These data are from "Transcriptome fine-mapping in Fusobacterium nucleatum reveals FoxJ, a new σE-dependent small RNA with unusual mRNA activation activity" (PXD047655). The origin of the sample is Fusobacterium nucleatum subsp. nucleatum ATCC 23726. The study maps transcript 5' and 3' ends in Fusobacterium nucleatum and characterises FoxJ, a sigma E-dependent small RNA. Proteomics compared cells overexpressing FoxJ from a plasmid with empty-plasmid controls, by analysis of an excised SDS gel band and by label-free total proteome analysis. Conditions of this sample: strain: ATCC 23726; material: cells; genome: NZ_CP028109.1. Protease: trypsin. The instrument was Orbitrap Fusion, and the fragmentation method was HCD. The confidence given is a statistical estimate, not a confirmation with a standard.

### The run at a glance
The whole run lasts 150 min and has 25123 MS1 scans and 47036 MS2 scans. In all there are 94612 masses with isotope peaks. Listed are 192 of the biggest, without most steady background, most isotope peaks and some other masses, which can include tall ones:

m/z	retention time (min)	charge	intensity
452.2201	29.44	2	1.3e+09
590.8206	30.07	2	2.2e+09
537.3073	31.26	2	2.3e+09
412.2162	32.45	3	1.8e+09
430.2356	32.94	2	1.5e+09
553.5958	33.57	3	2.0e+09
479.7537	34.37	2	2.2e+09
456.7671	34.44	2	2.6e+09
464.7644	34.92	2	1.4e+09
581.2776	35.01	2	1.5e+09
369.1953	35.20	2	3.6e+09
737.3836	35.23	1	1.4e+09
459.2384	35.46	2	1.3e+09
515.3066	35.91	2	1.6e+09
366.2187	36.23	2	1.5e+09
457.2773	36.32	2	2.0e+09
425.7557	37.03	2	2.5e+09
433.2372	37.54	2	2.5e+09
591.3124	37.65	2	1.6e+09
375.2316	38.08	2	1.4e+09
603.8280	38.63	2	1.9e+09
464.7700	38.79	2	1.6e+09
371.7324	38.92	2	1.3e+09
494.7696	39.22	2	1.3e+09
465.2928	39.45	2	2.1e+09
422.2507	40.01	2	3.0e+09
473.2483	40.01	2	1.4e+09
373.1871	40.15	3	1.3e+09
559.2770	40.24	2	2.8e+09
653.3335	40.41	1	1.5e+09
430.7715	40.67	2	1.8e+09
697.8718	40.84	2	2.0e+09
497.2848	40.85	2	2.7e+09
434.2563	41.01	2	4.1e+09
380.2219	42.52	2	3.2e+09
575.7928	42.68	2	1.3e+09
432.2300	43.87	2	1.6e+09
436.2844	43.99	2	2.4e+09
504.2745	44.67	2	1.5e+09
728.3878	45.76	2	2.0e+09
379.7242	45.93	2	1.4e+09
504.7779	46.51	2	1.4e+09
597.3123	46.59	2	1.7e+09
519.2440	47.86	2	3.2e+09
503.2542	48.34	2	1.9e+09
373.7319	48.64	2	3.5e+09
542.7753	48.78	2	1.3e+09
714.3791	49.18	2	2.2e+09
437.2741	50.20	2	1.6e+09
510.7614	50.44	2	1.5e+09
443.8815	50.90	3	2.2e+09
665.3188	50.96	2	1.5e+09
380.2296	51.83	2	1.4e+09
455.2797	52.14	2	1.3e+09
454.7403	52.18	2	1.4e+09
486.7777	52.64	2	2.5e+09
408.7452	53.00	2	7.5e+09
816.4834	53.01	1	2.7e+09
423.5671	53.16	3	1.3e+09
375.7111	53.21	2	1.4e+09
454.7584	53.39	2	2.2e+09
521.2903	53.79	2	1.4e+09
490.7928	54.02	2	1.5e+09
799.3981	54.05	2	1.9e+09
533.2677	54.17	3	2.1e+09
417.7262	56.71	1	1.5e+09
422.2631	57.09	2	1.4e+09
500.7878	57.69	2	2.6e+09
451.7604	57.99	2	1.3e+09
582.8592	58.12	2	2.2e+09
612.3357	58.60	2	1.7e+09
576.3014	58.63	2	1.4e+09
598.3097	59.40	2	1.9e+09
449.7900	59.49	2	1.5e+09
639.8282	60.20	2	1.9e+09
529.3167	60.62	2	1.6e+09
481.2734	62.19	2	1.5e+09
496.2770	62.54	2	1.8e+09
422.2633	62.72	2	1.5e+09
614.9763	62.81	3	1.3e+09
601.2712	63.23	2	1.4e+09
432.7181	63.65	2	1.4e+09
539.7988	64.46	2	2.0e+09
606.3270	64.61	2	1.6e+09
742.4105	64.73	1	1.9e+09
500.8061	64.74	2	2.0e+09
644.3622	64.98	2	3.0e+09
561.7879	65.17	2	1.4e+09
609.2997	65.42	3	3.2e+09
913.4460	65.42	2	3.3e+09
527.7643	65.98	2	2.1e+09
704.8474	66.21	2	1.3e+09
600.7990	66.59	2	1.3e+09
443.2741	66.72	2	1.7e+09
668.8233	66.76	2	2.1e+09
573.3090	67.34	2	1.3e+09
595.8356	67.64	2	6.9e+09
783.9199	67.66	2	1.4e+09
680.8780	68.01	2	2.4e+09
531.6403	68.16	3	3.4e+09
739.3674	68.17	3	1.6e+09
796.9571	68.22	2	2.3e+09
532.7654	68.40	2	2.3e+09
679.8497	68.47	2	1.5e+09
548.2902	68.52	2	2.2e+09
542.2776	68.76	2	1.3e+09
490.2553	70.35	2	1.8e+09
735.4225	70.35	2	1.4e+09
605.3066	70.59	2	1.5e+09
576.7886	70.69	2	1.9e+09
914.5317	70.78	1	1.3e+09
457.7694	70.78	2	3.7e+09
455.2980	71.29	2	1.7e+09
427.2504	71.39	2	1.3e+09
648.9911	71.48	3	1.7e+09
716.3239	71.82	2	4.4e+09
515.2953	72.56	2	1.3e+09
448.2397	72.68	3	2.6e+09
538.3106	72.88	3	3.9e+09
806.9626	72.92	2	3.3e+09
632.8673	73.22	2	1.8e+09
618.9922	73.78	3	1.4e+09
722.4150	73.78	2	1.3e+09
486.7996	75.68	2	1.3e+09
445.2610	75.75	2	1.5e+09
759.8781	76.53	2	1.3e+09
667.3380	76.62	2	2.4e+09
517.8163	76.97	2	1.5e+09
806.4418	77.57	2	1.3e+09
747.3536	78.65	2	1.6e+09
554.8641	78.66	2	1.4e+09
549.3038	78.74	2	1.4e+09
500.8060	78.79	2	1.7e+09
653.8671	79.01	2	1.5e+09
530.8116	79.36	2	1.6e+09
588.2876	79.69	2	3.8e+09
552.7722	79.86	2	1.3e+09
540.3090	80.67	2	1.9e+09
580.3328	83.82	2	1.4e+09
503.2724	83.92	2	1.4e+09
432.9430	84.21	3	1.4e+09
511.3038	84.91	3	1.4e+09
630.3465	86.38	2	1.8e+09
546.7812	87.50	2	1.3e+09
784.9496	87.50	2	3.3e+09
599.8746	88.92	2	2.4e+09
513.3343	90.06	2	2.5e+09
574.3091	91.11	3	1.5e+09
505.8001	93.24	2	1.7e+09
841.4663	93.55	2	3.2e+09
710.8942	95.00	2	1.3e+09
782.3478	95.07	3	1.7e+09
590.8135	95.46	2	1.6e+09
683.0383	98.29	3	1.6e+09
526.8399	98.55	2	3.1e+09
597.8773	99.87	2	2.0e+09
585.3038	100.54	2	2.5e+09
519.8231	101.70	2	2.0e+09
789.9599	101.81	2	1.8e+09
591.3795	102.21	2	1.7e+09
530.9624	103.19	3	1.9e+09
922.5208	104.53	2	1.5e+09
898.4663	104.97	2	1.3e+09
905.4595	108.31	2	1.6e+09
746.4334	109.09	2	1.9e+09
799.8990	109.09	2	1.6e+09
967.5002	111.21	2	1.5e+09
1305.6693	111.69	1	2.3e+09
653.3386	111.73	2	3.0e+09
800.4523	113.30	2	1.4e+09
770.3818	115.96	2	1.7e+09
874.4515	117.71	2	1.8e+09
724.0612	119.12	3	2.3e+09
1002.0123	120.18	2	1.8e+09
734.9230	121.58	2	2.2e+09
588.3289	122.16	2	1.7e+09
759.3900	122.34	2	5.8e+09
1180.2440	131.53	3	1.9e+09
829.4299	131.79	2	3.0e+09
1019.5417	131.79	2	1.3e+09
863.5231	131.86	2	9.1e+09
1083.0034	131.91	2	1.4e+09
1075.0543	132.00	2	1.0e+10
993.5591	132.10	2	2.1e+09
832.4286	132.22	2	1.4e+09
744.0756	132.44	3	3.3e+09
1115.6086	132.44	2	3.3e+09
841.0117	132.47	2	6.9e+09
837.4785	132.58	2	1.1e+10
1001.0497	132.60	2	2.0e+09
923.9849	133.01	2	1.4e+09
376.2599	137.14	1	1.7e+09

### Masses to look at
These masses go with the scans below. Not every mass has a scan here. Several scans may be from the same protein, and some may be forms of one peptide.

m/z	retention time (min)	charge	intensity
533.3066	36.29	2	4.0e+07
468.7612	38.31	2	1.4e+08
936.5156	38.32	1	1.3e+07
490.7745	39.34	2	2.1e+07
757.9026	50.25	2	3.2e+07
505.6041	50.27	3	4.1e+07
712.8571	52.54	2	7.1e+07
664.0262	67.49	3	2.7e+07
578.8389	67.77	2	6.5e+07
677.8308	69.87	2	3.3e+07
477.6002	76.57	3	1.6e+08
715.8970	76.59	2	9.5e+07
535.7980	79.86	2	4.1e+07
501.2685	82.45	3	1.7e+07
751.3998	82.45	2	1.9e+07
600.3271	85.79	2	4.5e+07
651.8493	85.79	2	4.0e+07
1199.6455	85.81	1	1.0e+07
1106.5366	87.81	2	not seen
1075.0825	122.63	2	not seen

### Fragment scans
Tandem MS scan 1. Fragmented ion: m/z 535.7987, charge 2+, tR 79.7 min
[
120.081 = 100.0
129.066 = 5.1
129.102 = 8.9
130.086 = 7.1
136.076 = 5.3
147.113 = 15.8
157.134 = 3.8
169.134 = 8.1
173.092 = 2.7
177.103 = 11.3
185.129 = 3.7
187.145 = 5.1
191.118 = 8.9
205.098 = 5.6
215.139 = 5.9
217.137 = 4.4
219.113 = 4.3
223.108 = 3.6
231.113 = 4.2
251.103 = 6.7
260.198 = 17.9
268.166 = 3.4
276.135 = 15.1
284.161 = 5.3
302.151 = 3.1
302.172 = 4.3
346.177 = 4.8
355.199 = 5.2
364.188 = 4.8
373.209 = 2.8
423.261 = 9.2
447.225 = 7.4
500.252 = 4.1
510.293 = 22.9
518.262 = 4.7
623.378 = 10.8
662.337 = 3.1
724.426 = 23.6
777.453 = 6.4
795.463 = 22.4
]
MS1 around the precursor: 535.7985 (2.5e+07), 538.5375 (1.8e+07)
Best match: AGFATISYLK - confident, 99%
Peak labels:
120.081	immonium F
724.426	y6
510.293	y4
795.463	y7
260.198	y2
147.113	y1
276.135	b3
177.103	internal-GF-CO
623.378	y5
423.261	y3
191.118	internal-FA-CO
129.102	y1-H2O
130.086	y1-NH3
251.103	internal-SY
777.453	y7-H2O
215.139	internal-TI
205.098	internal-GF
136.076	immonium Y
284.161	internal-TIS-H2O
187.145	internal-TI-CO
129.066	b2
346.177	internal-ISY-H2O
364.188	internal-ISY
302.172	internal-TIS
219.113	internal-FA
223.108	internal-SY-CO
373.209	internal-ATIS
173.092	internal-AT

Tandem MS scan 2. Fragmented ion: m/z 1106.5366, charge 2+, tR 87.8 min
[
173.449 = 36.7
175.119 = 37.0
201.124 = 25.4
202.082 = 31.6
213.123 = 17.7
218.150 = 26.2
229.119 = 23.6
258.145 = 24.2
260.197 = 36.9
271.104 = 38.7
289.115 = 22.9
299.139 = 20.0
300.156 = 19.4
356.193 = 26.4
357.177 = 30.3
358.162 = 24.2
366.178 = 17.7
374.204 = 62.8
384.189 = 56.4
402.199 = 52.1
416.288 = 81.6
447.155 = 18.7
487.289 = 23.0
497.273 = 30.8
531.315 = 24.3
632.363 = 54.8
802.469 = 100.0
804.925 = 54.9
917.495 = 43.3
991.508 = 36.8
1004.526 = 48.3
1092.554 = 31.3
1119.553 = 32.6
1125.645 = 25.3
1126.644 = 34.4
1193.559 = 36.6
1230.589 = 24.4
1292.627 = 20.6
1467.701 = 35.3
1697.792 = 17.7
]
Best match: SGSGLLTEGYQDSN[Deamidated]GITDGVLK - confident, 99%
Peak labels:
802.469	y8
416.288	y4
374.204	a5
384.189	b5-H2O
632.363	y6
402.199	b5
1004.526	y10
917.495	y9
271.104	b4-H2O
260.197	y2
1467.701	y14
1119.553	y11
202.082	internal-GSG
497.273	b6-H2O
1230.589	y12-NH3
531.315	y5
258.145	internal-SGL
289.115	b4
1697.792	y16

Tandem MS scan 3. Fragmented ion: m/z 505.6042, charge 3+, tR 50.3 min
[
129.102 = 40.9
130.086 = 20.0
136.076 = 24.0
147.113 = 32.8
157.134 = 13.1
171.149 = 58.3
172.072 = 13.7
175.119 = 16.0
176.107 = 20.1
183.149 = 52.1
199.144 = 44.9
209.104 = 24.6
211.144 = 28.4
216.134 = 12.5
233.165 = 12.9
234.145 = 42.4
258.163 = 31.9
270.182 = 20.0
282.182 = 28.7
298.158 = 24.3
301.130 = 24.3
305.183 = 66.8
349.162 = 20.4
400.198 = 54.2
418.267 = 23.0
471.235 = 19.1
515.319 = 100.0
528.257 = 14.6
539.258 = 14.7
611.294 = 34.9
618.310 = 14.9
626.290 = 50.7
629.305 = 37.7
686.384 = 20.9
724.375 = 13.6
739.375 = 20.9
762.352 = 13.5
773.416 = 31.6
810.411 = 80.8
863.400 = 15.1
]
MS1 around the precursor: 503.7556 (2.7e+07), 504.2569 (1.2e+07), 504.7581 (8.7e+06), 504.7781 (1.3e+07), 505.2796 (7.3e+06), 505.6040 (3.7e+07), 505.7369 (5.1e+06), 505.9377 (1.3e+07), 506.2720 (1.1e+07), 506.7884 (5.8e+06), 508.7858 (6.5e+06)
Best match: VYHAGTLSGNPIASK - confident, 99%
Peak labels:
515.319	y5
305.183	y3
400.198	b3
183.149	internal-PI-CO
234.145	y2
129.102	y1-H2O
629.305	b6
611.294	b6-H2O
147.113	y1
258.163	y5²⁺
773.416	y8
282.182	internal-PIA
211.144	internal-PI
209.104	internal-HA
301.130	internal-YH
136.076	immonium Y
418.267	y4
686.384	y7
130.086	y1-NH3
471.235	b4
528.257	b5
172.072	internal-GN
724.375	b7-H2O
216.134	y2-H2O
Probable co-eluting peptide: VVALSGGYSR (2+, m/z 504.78): y1 175.119, b2 199.144, b3 270.182, y5 539.258, y6 626.290, y7 739.375, y8 810.411

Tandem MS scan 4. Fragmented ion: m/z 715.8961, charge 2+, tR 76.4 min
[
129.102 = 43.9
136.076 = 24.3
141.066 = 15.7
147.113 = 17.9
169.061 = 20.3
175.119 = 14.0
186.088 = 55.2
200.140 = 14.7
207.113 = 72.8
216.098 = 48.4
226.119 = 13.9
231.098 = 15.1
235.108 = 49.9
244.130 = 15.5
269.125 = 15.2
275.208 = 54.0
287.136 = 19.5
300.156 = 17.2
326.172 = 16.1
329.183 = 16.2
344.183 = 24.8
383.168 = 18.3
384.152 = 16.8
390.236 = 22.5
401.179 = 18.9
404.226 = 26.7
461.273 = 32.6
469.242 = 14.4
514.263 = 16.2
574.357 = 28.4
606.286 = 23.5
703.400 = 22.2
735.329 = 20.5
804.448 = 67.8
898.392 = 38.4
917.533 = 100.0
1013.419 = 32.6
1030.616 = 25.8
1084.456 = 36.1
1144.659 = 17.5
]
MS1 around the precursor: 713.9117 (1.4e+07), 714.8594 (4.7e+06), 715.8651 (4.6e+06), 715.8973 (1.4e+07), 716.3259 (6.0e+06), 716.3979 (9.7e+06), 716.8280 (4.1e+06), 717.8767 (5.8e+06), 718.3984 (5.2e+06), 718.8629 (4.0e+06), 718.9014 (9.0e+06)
Best match: ANTNILTEIADKK - confident, 99%
Peak labels:
917.533	y8
804.448	y7
186.088	b2
275.208	y2
216.098	internal-NT
129.102	y1-H2O
461.273	y4
574.357	y5
1030.616	y9
344.183	internal-LTE
390.236	y3
703.400	y6
169.061	b2-NH3
287.136	b3
401.179	b4
383.168	b4-H2O
147.113	y1
1144.659	y10
300.156	internal-IAD
384.152	b4-NH3
329.183	internal-TNI
514.263	b5
326.172	internal-LTE-H2O
244.130	internal-DK
269.125	b3-H2O
231.098	internal-TE

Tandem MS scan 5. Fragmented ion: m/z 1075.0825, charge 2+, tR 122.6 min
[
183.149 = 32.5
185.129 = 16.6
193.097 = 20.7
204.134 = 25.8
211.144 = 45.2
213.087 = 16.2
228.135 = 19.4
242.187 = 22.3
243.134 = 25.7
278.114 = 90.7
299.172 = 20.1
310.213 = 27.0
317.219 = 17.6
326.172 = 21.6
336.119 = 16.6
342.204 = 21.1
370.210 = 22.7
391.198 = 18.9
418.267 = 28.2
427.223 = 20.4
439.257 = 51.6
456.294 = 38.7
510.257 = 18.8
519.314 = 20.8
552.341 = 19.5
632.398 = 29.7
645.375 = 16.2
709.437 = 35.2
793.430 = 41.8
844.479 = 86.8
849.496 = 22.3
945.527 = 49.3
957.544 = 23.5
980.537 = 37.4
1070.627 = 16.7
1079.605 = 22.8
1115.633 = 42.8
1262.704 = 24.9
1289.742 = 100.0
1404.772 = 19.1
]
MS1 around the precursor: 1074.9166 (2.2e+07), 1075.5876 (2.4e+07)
Best match: LALGGAQEFFGITPDLTTLGK - confident, 99%
Peak labels:
844.479	y8
945.527	y9
1115.633	y11
632.398	y6
418.267	y4
204.134	y2
1262.704	y12
326.172	internal-PDL
519.314	y5
427.223	internal-ITPD
299.172	internal-ALGG
228.135	internal-LGG
317.219	y3
185.129	b2

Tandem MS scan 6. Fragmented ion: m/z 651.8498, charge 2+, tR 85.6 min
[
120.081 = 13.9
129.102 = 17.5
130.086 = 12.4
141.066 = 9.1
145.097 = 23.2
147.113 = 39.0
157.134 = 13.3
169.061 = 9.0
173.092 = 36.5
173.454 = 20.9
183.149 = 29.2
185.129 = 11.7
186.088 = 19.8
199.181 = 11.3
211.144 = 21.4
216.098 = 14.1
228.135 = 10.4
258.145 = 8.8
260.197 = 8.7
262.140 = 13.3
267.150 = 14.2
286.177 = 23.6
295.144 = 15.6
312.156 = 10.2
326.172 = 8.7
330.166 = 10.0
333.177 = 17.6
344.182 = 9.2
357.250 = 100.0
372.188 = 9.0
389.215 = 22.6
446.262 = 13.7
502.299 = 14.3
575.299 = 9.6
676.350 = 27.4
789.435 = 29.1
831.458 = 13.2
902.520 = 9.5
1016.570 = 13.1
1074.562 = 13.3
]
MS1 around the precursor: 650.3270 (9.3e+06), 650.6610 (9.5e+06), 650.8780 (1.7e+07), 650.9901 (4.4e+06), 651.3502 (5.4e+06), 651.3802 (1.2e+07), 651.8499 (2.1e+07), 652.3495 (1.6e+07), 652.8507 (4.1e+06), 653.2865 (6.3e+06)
Relative to scan 4, this peptide measures about 128.09 Da lighter. Recurring here: that scan's b2 and y1. Moved by the same mass: that scan's y3 to 262.140 (y2 here), y4 to 333.177 (y3 here), y5 to 446.262 (y4 here), y6 to 575.299 (y5 here), y7 to 676.350 (y6 here).
Best match: ANTNILTEIADK - confident, 99%
Peak labels:
147.113	y1
789.435	y7
676.350	y6
186.088	b2
333.177	y3
129.102	y1-H2O
446.262	y4
262.140	y2
1016.570	y9
130.086	y1-NH3
330.166	y6-NH3²⁺
575.299	y5
902.520	y8
344.182	internal-LTE
169.061	b2-NH3
326.172	internal-LTE-H2O

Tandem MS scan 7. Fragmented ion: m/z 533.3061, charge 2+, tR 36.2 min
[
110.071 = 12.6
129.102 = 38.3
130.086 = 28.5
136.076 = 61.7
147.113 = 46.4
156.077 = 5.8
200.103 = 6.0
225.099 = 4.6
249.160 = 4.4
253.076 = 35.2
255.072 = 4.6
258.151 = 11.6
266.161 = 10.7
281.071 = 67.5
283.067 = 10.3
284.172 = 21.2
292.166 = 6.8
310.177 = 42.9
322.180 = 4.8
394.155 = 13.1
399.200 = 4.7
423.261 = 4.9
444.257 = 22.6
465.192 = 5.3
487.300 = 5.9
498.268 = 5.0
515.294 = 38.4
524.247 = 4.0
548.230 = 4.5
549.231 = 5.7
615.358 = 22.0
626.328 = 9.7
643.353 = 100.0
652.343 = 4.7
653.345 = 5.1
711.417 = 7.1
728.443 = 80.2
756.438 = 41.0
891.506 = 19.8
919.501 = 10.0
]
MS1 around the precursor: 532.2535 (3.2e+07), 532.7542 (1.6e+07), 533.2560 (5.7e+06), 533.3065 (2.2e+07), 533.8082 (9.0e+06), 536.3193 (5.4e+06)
Best match: RSTVAQIYK - confident, 99%
Peak labels:
643.353	b6
728.443	a7
136.076	immonium Y
147.113	y1
310.177	y2
756.438	b7
515.294	b5
129.102	y1-H2O
130.086	y1-NH3
444.257	b4
615.358	a6
891.506	a8
258.151	b5²⁺
919.501	b8
626.328	b6-NH3
292.166	y2-H2O
200.103	internal-AQ
487.300	a5
498.268	b5-NH3
423.261	y3
322.180	b6²⁺

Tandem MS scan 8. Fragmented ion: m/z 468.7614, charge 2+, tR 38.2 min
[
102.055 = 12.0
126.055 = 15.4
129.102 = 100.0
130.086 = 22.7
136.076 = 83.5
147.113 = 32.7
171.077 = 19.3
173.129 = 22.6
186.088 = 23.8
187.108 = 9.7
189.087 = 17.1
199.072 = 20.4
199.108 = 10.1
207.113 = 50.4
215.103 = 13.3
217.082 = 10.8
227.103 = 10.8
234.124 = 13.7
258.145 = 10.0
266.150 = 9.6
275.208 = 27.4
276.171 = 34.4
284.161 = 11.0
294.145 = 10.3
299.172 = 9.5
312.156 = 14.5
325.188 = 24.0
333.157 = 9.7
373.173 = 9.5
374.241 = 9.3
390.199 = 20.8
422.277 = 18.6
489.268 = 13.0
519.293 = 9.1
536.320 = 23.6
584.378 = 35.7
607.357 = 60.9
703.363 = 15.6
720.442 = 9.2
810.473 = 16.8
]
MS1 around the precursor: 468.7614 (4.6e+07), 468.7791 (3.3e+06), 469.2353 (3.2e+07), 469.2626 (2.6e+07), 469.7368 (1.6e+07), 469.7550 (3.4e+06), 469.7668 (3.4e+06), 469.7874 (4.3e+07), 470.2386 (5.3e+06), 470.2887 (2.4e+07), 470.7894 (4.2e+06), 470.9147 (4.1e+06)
Best match: ESIANFKK - confident, 99%
Peak labels:
129.102	y1-H2O
607.357	y5
147.113	y1
275.208	y2
536.320	y4
130.086	y1-NH3
199.072	b2-H2O
422.277	y3
189.087	a2
312.156	b3-H2O
102.055	a1
217.082	b2
333.157	internal-ANF
299.172	internal-IAN
720.442	y6
519.293	y4-NH3

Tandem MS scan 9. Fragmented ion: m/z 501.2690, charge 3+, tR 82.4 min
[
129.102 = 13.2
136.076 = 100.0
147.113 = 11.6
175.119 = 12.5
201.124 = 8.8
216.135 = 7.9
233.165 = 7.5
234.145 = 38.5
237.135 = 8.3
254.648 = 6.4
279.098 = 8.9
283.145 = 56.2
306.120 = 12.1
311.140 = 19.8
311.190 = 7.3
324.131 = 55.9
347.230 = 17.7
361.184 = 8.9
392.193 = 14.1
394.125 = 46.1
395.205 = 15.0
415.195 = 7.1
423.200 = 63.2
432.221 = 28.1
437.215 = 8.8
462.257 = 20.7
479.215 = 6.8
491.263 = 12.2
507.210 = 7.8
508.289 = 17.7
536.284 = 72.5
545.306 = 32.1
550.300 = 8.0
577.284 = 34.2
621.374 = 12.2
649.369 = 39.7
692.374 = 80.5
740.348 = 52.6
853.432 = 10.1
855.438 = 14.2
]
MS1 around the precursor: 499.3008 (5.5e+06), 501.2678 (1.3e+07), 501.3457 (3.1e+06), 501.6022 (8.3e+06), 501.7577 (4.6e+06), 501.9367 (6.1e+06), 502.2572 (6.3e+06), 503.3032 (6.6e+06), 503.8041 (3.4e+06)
Best match: GEHVLIIYDDLSK - confident, 99%
Peak labels:
136.076	immonium Y
536.284	b5
423.200	b4
324.131	b3
740.348	y6
394.125	internal-YDD
649.369	b6
234.145	y2
577.284	y5
462.257	y4
347.230	y3
508.289	a5
395.205	a4
129.102	y1-H2O
621.374	a6
306.120	b3-H2O
147.113	y1
853.432	y7
279.098	internal-YD
201.124	internal-LS
237.135	internal-HV
216.135	y2-H2O
507.210	internal-IYDD
Probable co-eluting peptide: FYFLAGER (2+, m/z 501.76): y1 175.119, b2 311.140, y3 361.184, y4 432.221, y5 545.306, y6 692.374, y7 855.438

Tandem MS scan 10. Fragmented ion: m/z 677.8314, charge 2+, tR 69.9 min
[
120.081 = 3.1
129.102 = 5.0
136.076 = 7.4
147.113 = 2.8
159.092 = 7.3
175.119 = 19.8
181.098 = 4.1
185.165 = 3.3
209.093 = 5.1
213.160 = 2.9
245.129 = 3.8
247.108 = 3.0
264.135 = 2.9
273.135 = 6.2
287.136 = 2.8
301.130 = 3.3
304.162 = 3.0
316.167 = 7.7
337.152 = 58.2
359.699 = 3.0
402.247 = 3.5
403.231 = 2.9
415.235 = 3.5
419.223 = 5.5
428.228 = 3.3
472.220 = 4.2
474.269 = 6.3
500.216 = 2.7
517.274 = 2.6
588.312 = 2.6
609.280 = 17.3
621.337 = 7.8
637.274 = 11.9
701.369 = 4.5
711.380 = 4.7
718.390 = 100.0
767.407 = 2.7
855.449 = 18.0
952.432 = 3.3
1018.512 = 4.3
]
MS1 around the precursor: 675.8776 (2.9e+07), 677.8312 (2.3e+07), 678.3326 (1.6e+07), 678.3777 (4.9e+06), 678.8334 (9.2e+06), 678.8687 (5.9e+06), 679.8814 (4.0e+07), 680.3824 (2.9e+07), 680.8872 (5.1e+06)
Best match: [Gln->pyro-Glu]-QPQYHPFAVER - confident, 99%
Peak labels:
718.390	y6
337.152	b3
175.119	y1
855.449	y7
609.280	a5
637.274	b5
621.337	y5
316.167	internal-PFA
136.076	immonium Y
474.269	y4
273.135	internal-YH-CO
419.223	y7-H2O²⁺
209.093	b2
701.369	y6-NH3
1018.512	y8
472.220	a4
181.098	a2
245.129	internal-PF
415.235	internal-PFAV
301.130	internal-YH
428.228	y7²⁺
952.432	b8
120.081	immonium F
304.162	y2
359.699	y6²⁺
403.231	y3
287.136	y2-NH3
500.216	b4

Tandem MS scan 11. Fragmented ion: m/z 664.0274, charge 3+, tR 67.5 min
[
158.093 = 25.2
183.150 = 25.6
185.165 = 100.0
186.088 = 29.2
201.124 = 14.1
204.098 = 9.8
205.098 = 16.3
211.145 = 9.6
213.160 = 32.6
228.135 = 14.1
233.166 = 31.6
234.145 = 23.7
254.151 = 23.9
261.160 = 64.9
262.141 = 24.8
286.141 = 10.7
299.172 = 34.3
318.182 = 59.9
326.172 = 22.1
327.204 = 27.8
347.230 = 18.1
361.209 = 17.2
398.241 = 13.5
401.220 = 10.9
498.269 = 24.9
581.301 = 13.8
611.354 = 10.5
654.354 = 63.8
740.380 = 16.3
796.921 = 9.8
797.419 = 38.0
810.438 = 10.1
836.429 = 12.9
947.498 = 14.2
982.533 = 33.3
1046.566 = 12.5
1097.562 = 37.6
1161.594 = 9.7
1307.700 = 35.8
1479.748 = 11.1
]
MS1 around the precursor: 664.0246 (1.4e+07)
Best match: VINALGDPIDGKGEIHVDK - confident, 99%
Peak labels:
185.165	a2
654.354	y12²⁺
797.419	y7
1097.562	y10
1307.700	y12
299.172	internal-INA
982.533	y9
213.160	b2
186.088	internal-NA
327.204	b3
183.150	internal-PI-CO
158.093	internal-NA-CO
498.269	y4
262.141	y2
326.172	internal-DPI
361.209	y3
228.135	internal-IN
398.241	b4
1479.748	y14
286.141	internal-LGD
611.354	y5
796.921	y15²⁺
211.145	internal-PI

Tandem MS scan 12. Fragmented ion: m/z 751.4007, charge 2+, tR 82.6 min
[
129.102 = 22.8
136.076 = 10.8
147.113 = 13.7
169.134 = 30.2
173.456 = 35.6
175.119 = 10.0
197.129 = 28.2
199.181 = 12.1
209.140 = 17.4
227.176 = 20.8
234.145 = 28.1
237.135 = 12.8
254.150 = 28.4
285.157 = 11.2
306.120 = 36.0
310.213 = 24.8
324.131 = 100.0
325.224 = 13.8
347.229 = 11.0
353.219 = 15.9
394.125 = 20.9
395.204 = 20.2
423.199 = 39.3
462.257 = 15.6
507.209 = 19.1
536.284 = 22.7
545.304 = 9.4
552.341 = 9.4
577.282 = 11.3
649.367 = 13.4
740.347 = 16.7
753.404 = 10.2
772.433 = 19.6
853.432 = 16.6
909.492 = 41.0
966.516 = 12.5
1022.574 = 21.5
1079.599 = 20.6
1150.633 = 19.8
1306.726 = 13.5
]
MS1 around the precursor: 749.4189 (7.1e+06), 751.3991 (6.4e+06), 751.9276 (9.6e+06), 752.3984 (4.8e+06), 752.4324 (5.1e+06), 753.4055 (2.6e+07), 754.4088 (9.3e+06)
Same neutral mass as scan 9, in a different charge state and at about the same time. The peaks in common include that scan's b6, y1, y2, y3, y4, y5, y6 and y7.
Best match: GEHVLIIYDDLSK - confident, 99%
Peak labels:
324.131	b3
423.199	b4
306.120	b3-H2O
234.145	y2
129.102	y1-H2O
536.284	b5
394.125	internal-YDD
227.176	internal-LI
1079.599	y9
395.204	a4
507.209	internal-IYDD
209.140	internal-HV-CO
740.347	y6
853.432	y7
462.257	y4
147.113	y1
649.367	b6
237.135	internal-HV
966.516	y8
199.181	internal-LI-CO
577.282	y5
347.229	y3
136.076	immonium Y

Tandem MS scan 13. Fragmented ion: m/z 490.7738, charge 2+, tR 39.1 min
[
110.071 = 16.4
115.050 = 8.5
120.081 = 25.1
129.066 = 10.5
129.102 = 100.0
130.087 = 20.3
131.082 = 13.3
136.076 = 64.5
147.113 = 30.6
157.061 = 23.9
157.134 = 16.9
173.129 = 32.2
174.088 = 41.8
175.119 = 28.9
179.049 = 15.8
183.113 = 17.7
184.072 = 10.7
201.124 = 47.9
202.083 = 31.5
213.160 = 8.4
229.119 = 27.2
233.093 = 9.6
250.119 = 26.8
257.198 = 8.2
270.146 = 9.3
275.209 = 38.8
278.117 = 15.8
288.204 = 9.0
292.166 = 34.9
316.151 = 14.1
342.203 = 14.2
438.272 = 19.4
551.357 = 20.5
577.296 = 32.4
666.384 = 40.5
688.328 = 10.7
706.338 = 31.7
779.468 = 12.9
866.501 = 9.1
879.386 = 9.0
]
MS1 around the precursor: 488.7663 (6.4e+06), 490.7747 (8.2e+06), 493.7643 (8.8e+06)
Best match: NSIDLYKK - confident, 99%
Peak labels:
129.102	y1-H2O
136.076	immonium Y
174.088	a2
666.384	y5
275.209	y2
706.338	b6
202.083	b2
147.113	y1
551.357	y4
130.087	y1-NH3
438.272	y3
342.203	internal-IDL
316.151	internal-SID
779.468	y6
184.072	b2-H2O
688.328	b6-H2O
866.501	y7
257.198	y2-H2O

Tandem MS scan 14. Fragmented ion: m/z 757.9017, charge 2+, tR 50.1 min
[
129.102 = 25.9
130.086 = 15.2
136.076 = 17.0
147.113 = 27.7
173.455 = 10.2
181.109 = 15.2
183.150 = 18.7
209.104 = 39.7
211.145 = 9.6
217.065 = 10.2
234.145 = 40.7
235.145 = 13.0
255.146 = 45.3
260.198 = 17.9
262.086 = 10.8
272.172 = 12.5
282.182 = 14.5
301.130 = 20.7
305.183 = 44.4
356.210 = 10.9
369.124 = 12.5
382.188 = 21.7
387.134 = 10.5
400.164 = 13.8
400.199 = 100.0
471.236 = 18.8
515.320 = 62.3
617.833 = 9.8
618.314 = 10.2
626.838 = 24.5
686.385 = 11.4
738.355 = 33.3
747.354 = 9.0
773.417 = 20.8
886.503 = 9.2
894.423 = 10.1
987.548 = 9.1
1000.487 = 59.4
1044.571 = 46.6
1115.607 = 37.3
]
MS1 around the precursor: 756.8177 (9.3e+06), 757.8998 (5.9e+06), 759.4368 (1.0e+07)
The same neutral mass as scan 3, in a different charge state and at about the same time. Recurring here: that scan's b3, b4, y1, y2, y3, y5, y7 and y8.
Best match: VYHAGTLSGNPIASK - confident, 99%
Peak labels:
400.199	b3
515.320	y5
1000.487	b10
1044.571	y11
305.183	y3
234.145	y2
209.104	internal-HA
1115.607	y12
147.113	y1
129.102	y1-H2O
626.838	y13²⁺
382.188	b3-H2O
773.417	y8
301.130	internal-YH
471.236	b4
183.150	internal-PI-CO
136.076	immonium Y
181.109	internal-HA-CO
130.086	y1-NH3
282.182	internal-PIA
235.145	a2
686.385	y7
617.833	y13-H2O²⁺
211.145	internal-PI
886.503	y9
987.548	y10

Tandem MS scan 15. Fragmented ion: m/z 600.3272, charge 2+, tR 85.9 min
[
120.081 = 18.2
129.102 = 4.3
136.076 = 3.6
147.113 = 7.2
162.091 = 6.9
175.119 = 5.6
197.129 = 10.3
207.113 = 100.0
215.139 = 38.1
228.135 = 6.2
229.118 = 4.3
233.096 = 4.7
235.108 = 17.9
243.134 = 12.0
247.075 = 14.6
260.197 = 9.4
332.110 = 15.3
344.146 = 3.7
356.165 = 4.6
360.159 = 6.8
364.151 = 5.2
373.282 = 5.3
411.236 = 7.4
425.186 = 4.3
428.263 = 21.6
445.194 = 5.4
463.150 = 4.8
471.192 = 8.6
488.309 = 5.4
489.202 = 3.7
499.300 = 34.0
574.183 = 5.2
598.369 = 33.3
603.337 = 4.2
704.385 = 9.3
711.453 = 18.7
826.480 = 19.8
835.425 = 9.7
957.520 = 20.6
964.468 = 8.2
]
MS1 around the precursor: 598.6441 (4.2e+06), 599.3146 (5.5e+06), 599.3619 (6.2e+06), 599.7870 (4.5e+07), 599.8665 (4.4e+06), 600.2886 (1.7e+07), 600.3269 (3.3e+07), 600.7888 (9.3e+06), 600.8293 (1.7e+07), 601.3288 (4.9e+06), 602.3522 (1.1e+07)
Best match: EIMDLVAPVGR - confident, 99%
Peak labels:
215.139	a2
499.300	y5
598.369	y6
428.263	y4
957.520	y9
826.480	y8
711.453	y7
247.075	internal-MD
243.134	b2
197.129	internal-PV
471.192	b4-H2O
411.236	y4-NH3
360.159	internal-IMD
175.119	y1
356.165	b3-H2O
229.118	internal-DL
489.202	b4
Probable co-eluting peptide: SFEMTDDLLK (2+, m/z 599.79): y1 147.113, b2 235.108, y2 260.197, b3 364.151, y3 373.282, y4 488.309, y5 603.337, y6 704.385, y7 835.425, y8 964.468

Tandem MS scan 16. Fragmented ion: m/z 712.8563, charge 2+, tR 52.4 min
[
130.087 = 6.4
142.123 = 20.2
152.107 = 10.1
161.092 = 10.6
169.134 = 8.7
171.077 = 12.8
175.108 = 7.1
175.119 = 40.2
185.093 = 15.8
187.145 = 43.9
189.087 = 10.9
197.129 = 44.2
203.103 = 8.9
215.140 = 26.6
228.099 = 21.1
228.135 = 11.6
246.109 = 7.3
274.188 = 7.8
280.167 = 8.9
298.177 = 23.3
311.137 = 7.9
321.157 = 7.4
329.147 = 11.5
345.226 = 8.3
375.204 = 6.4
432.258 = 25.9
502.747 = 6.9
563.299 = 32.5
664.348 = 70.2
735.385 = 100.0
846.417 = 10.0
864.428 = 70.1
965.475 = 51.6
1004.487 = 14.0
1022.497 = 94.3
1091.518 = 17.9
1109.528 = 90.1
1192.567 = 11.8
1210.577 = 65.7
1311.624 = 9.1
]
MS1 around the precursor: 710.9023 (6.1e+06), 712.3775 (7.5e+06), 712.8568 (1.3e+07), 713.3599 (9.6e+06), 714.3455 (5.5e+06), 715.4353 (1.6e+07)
Best match: LTTSGTEATMSAVR - confident, 99%
Peak labels:
735.385	y7
1022.497	y10
1109.528	y11
664.348	y6
864.428	y8
1210.577	y12
965.475	y9
197.129	b2-H2O
187.145	a2
175.119	y1
563.299	y5
215.140	b2
432.258	y4
298.177	b3-H2O
228.099	internal-TSG-H2O
1091.518	y11-H2O
185.093	internal-TT-H2O
1004.487	y10-H2O
171.077	internal-TS-H2O
1192.567	y12-H2O
189.087	internal-TS
161.092	internal-TS-CO
846.417	y8-H2O
1311.624	y13
203.103	internal-TT
345.226	y3
274.188	y2
246.109	internal-TSG
175.108	internal-TT-CO
502.747	y10-H2O²⁺

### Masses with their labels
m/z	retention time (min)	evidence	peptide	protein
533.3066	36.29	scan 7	RSTVAQIYK	atpA
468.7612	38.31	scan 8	ESIANFKK	atpA
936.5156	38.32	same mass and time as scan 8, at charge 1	ESIANFKK	atpA
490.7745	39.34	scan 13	NSIDLYKK	hemL
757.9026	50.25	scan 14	VYHAGTLSGNPIASK	hemL
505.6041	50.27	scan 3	VYHAGTLSGNPIASK	hemL
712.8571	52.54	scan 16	LTTSGTEATMSAVR	hemL
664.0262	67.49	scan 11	VINALGDPIDGKGEIHVDK	atpA
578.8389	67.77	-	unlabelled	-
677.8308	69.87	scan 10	[Gln->pyro-Glu]-QPQYHPFAVER	atpA
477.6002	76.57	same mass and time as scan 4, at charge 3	ANTNILTEIADKK	atpA
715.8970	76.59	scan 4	ANTNILTEIADKK	atpA
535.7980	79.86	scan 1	AGFATISYLK	hemL
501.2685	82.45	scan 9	GEHVLIIYDDLSK	atpA
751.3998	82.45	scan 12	GEHVLIIYDDLSK	atpA
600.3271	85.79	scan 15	EIMDLVAPVGR	hemL
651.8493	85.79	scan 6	ANTNILTEIADK	atpA
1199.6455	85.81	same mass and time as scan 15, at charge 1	EIMDLVAPVGR	hemL
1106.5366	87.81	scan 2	SGSGLLTEGYQDSN[Deamidated]GITDGVLK	hemL
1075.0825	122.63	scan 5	LALGGAQEFFGITPDLTTLGK	hemL

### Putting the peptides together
- Scans 1, 2, 3, 5, 13, 14, 15 and 16: 7 peptides of Glutamate-1-semialdehyde 2,1-aminomutase (hemL, Q8RFY7). These scans cover residues 5-12, 114-127, 156-177, 246-266 and 282-317 of its 434 residues.
- Scans 4, 6, 7, 8, 9, 10, 11 and 12: 7 peptides of ATP synthase subunit alpha (atpA, Q8RGE0). These scans cover residues 107-125, 202-210, 253-265, 422-432, 466-478 and 490-497 of its 500 residues.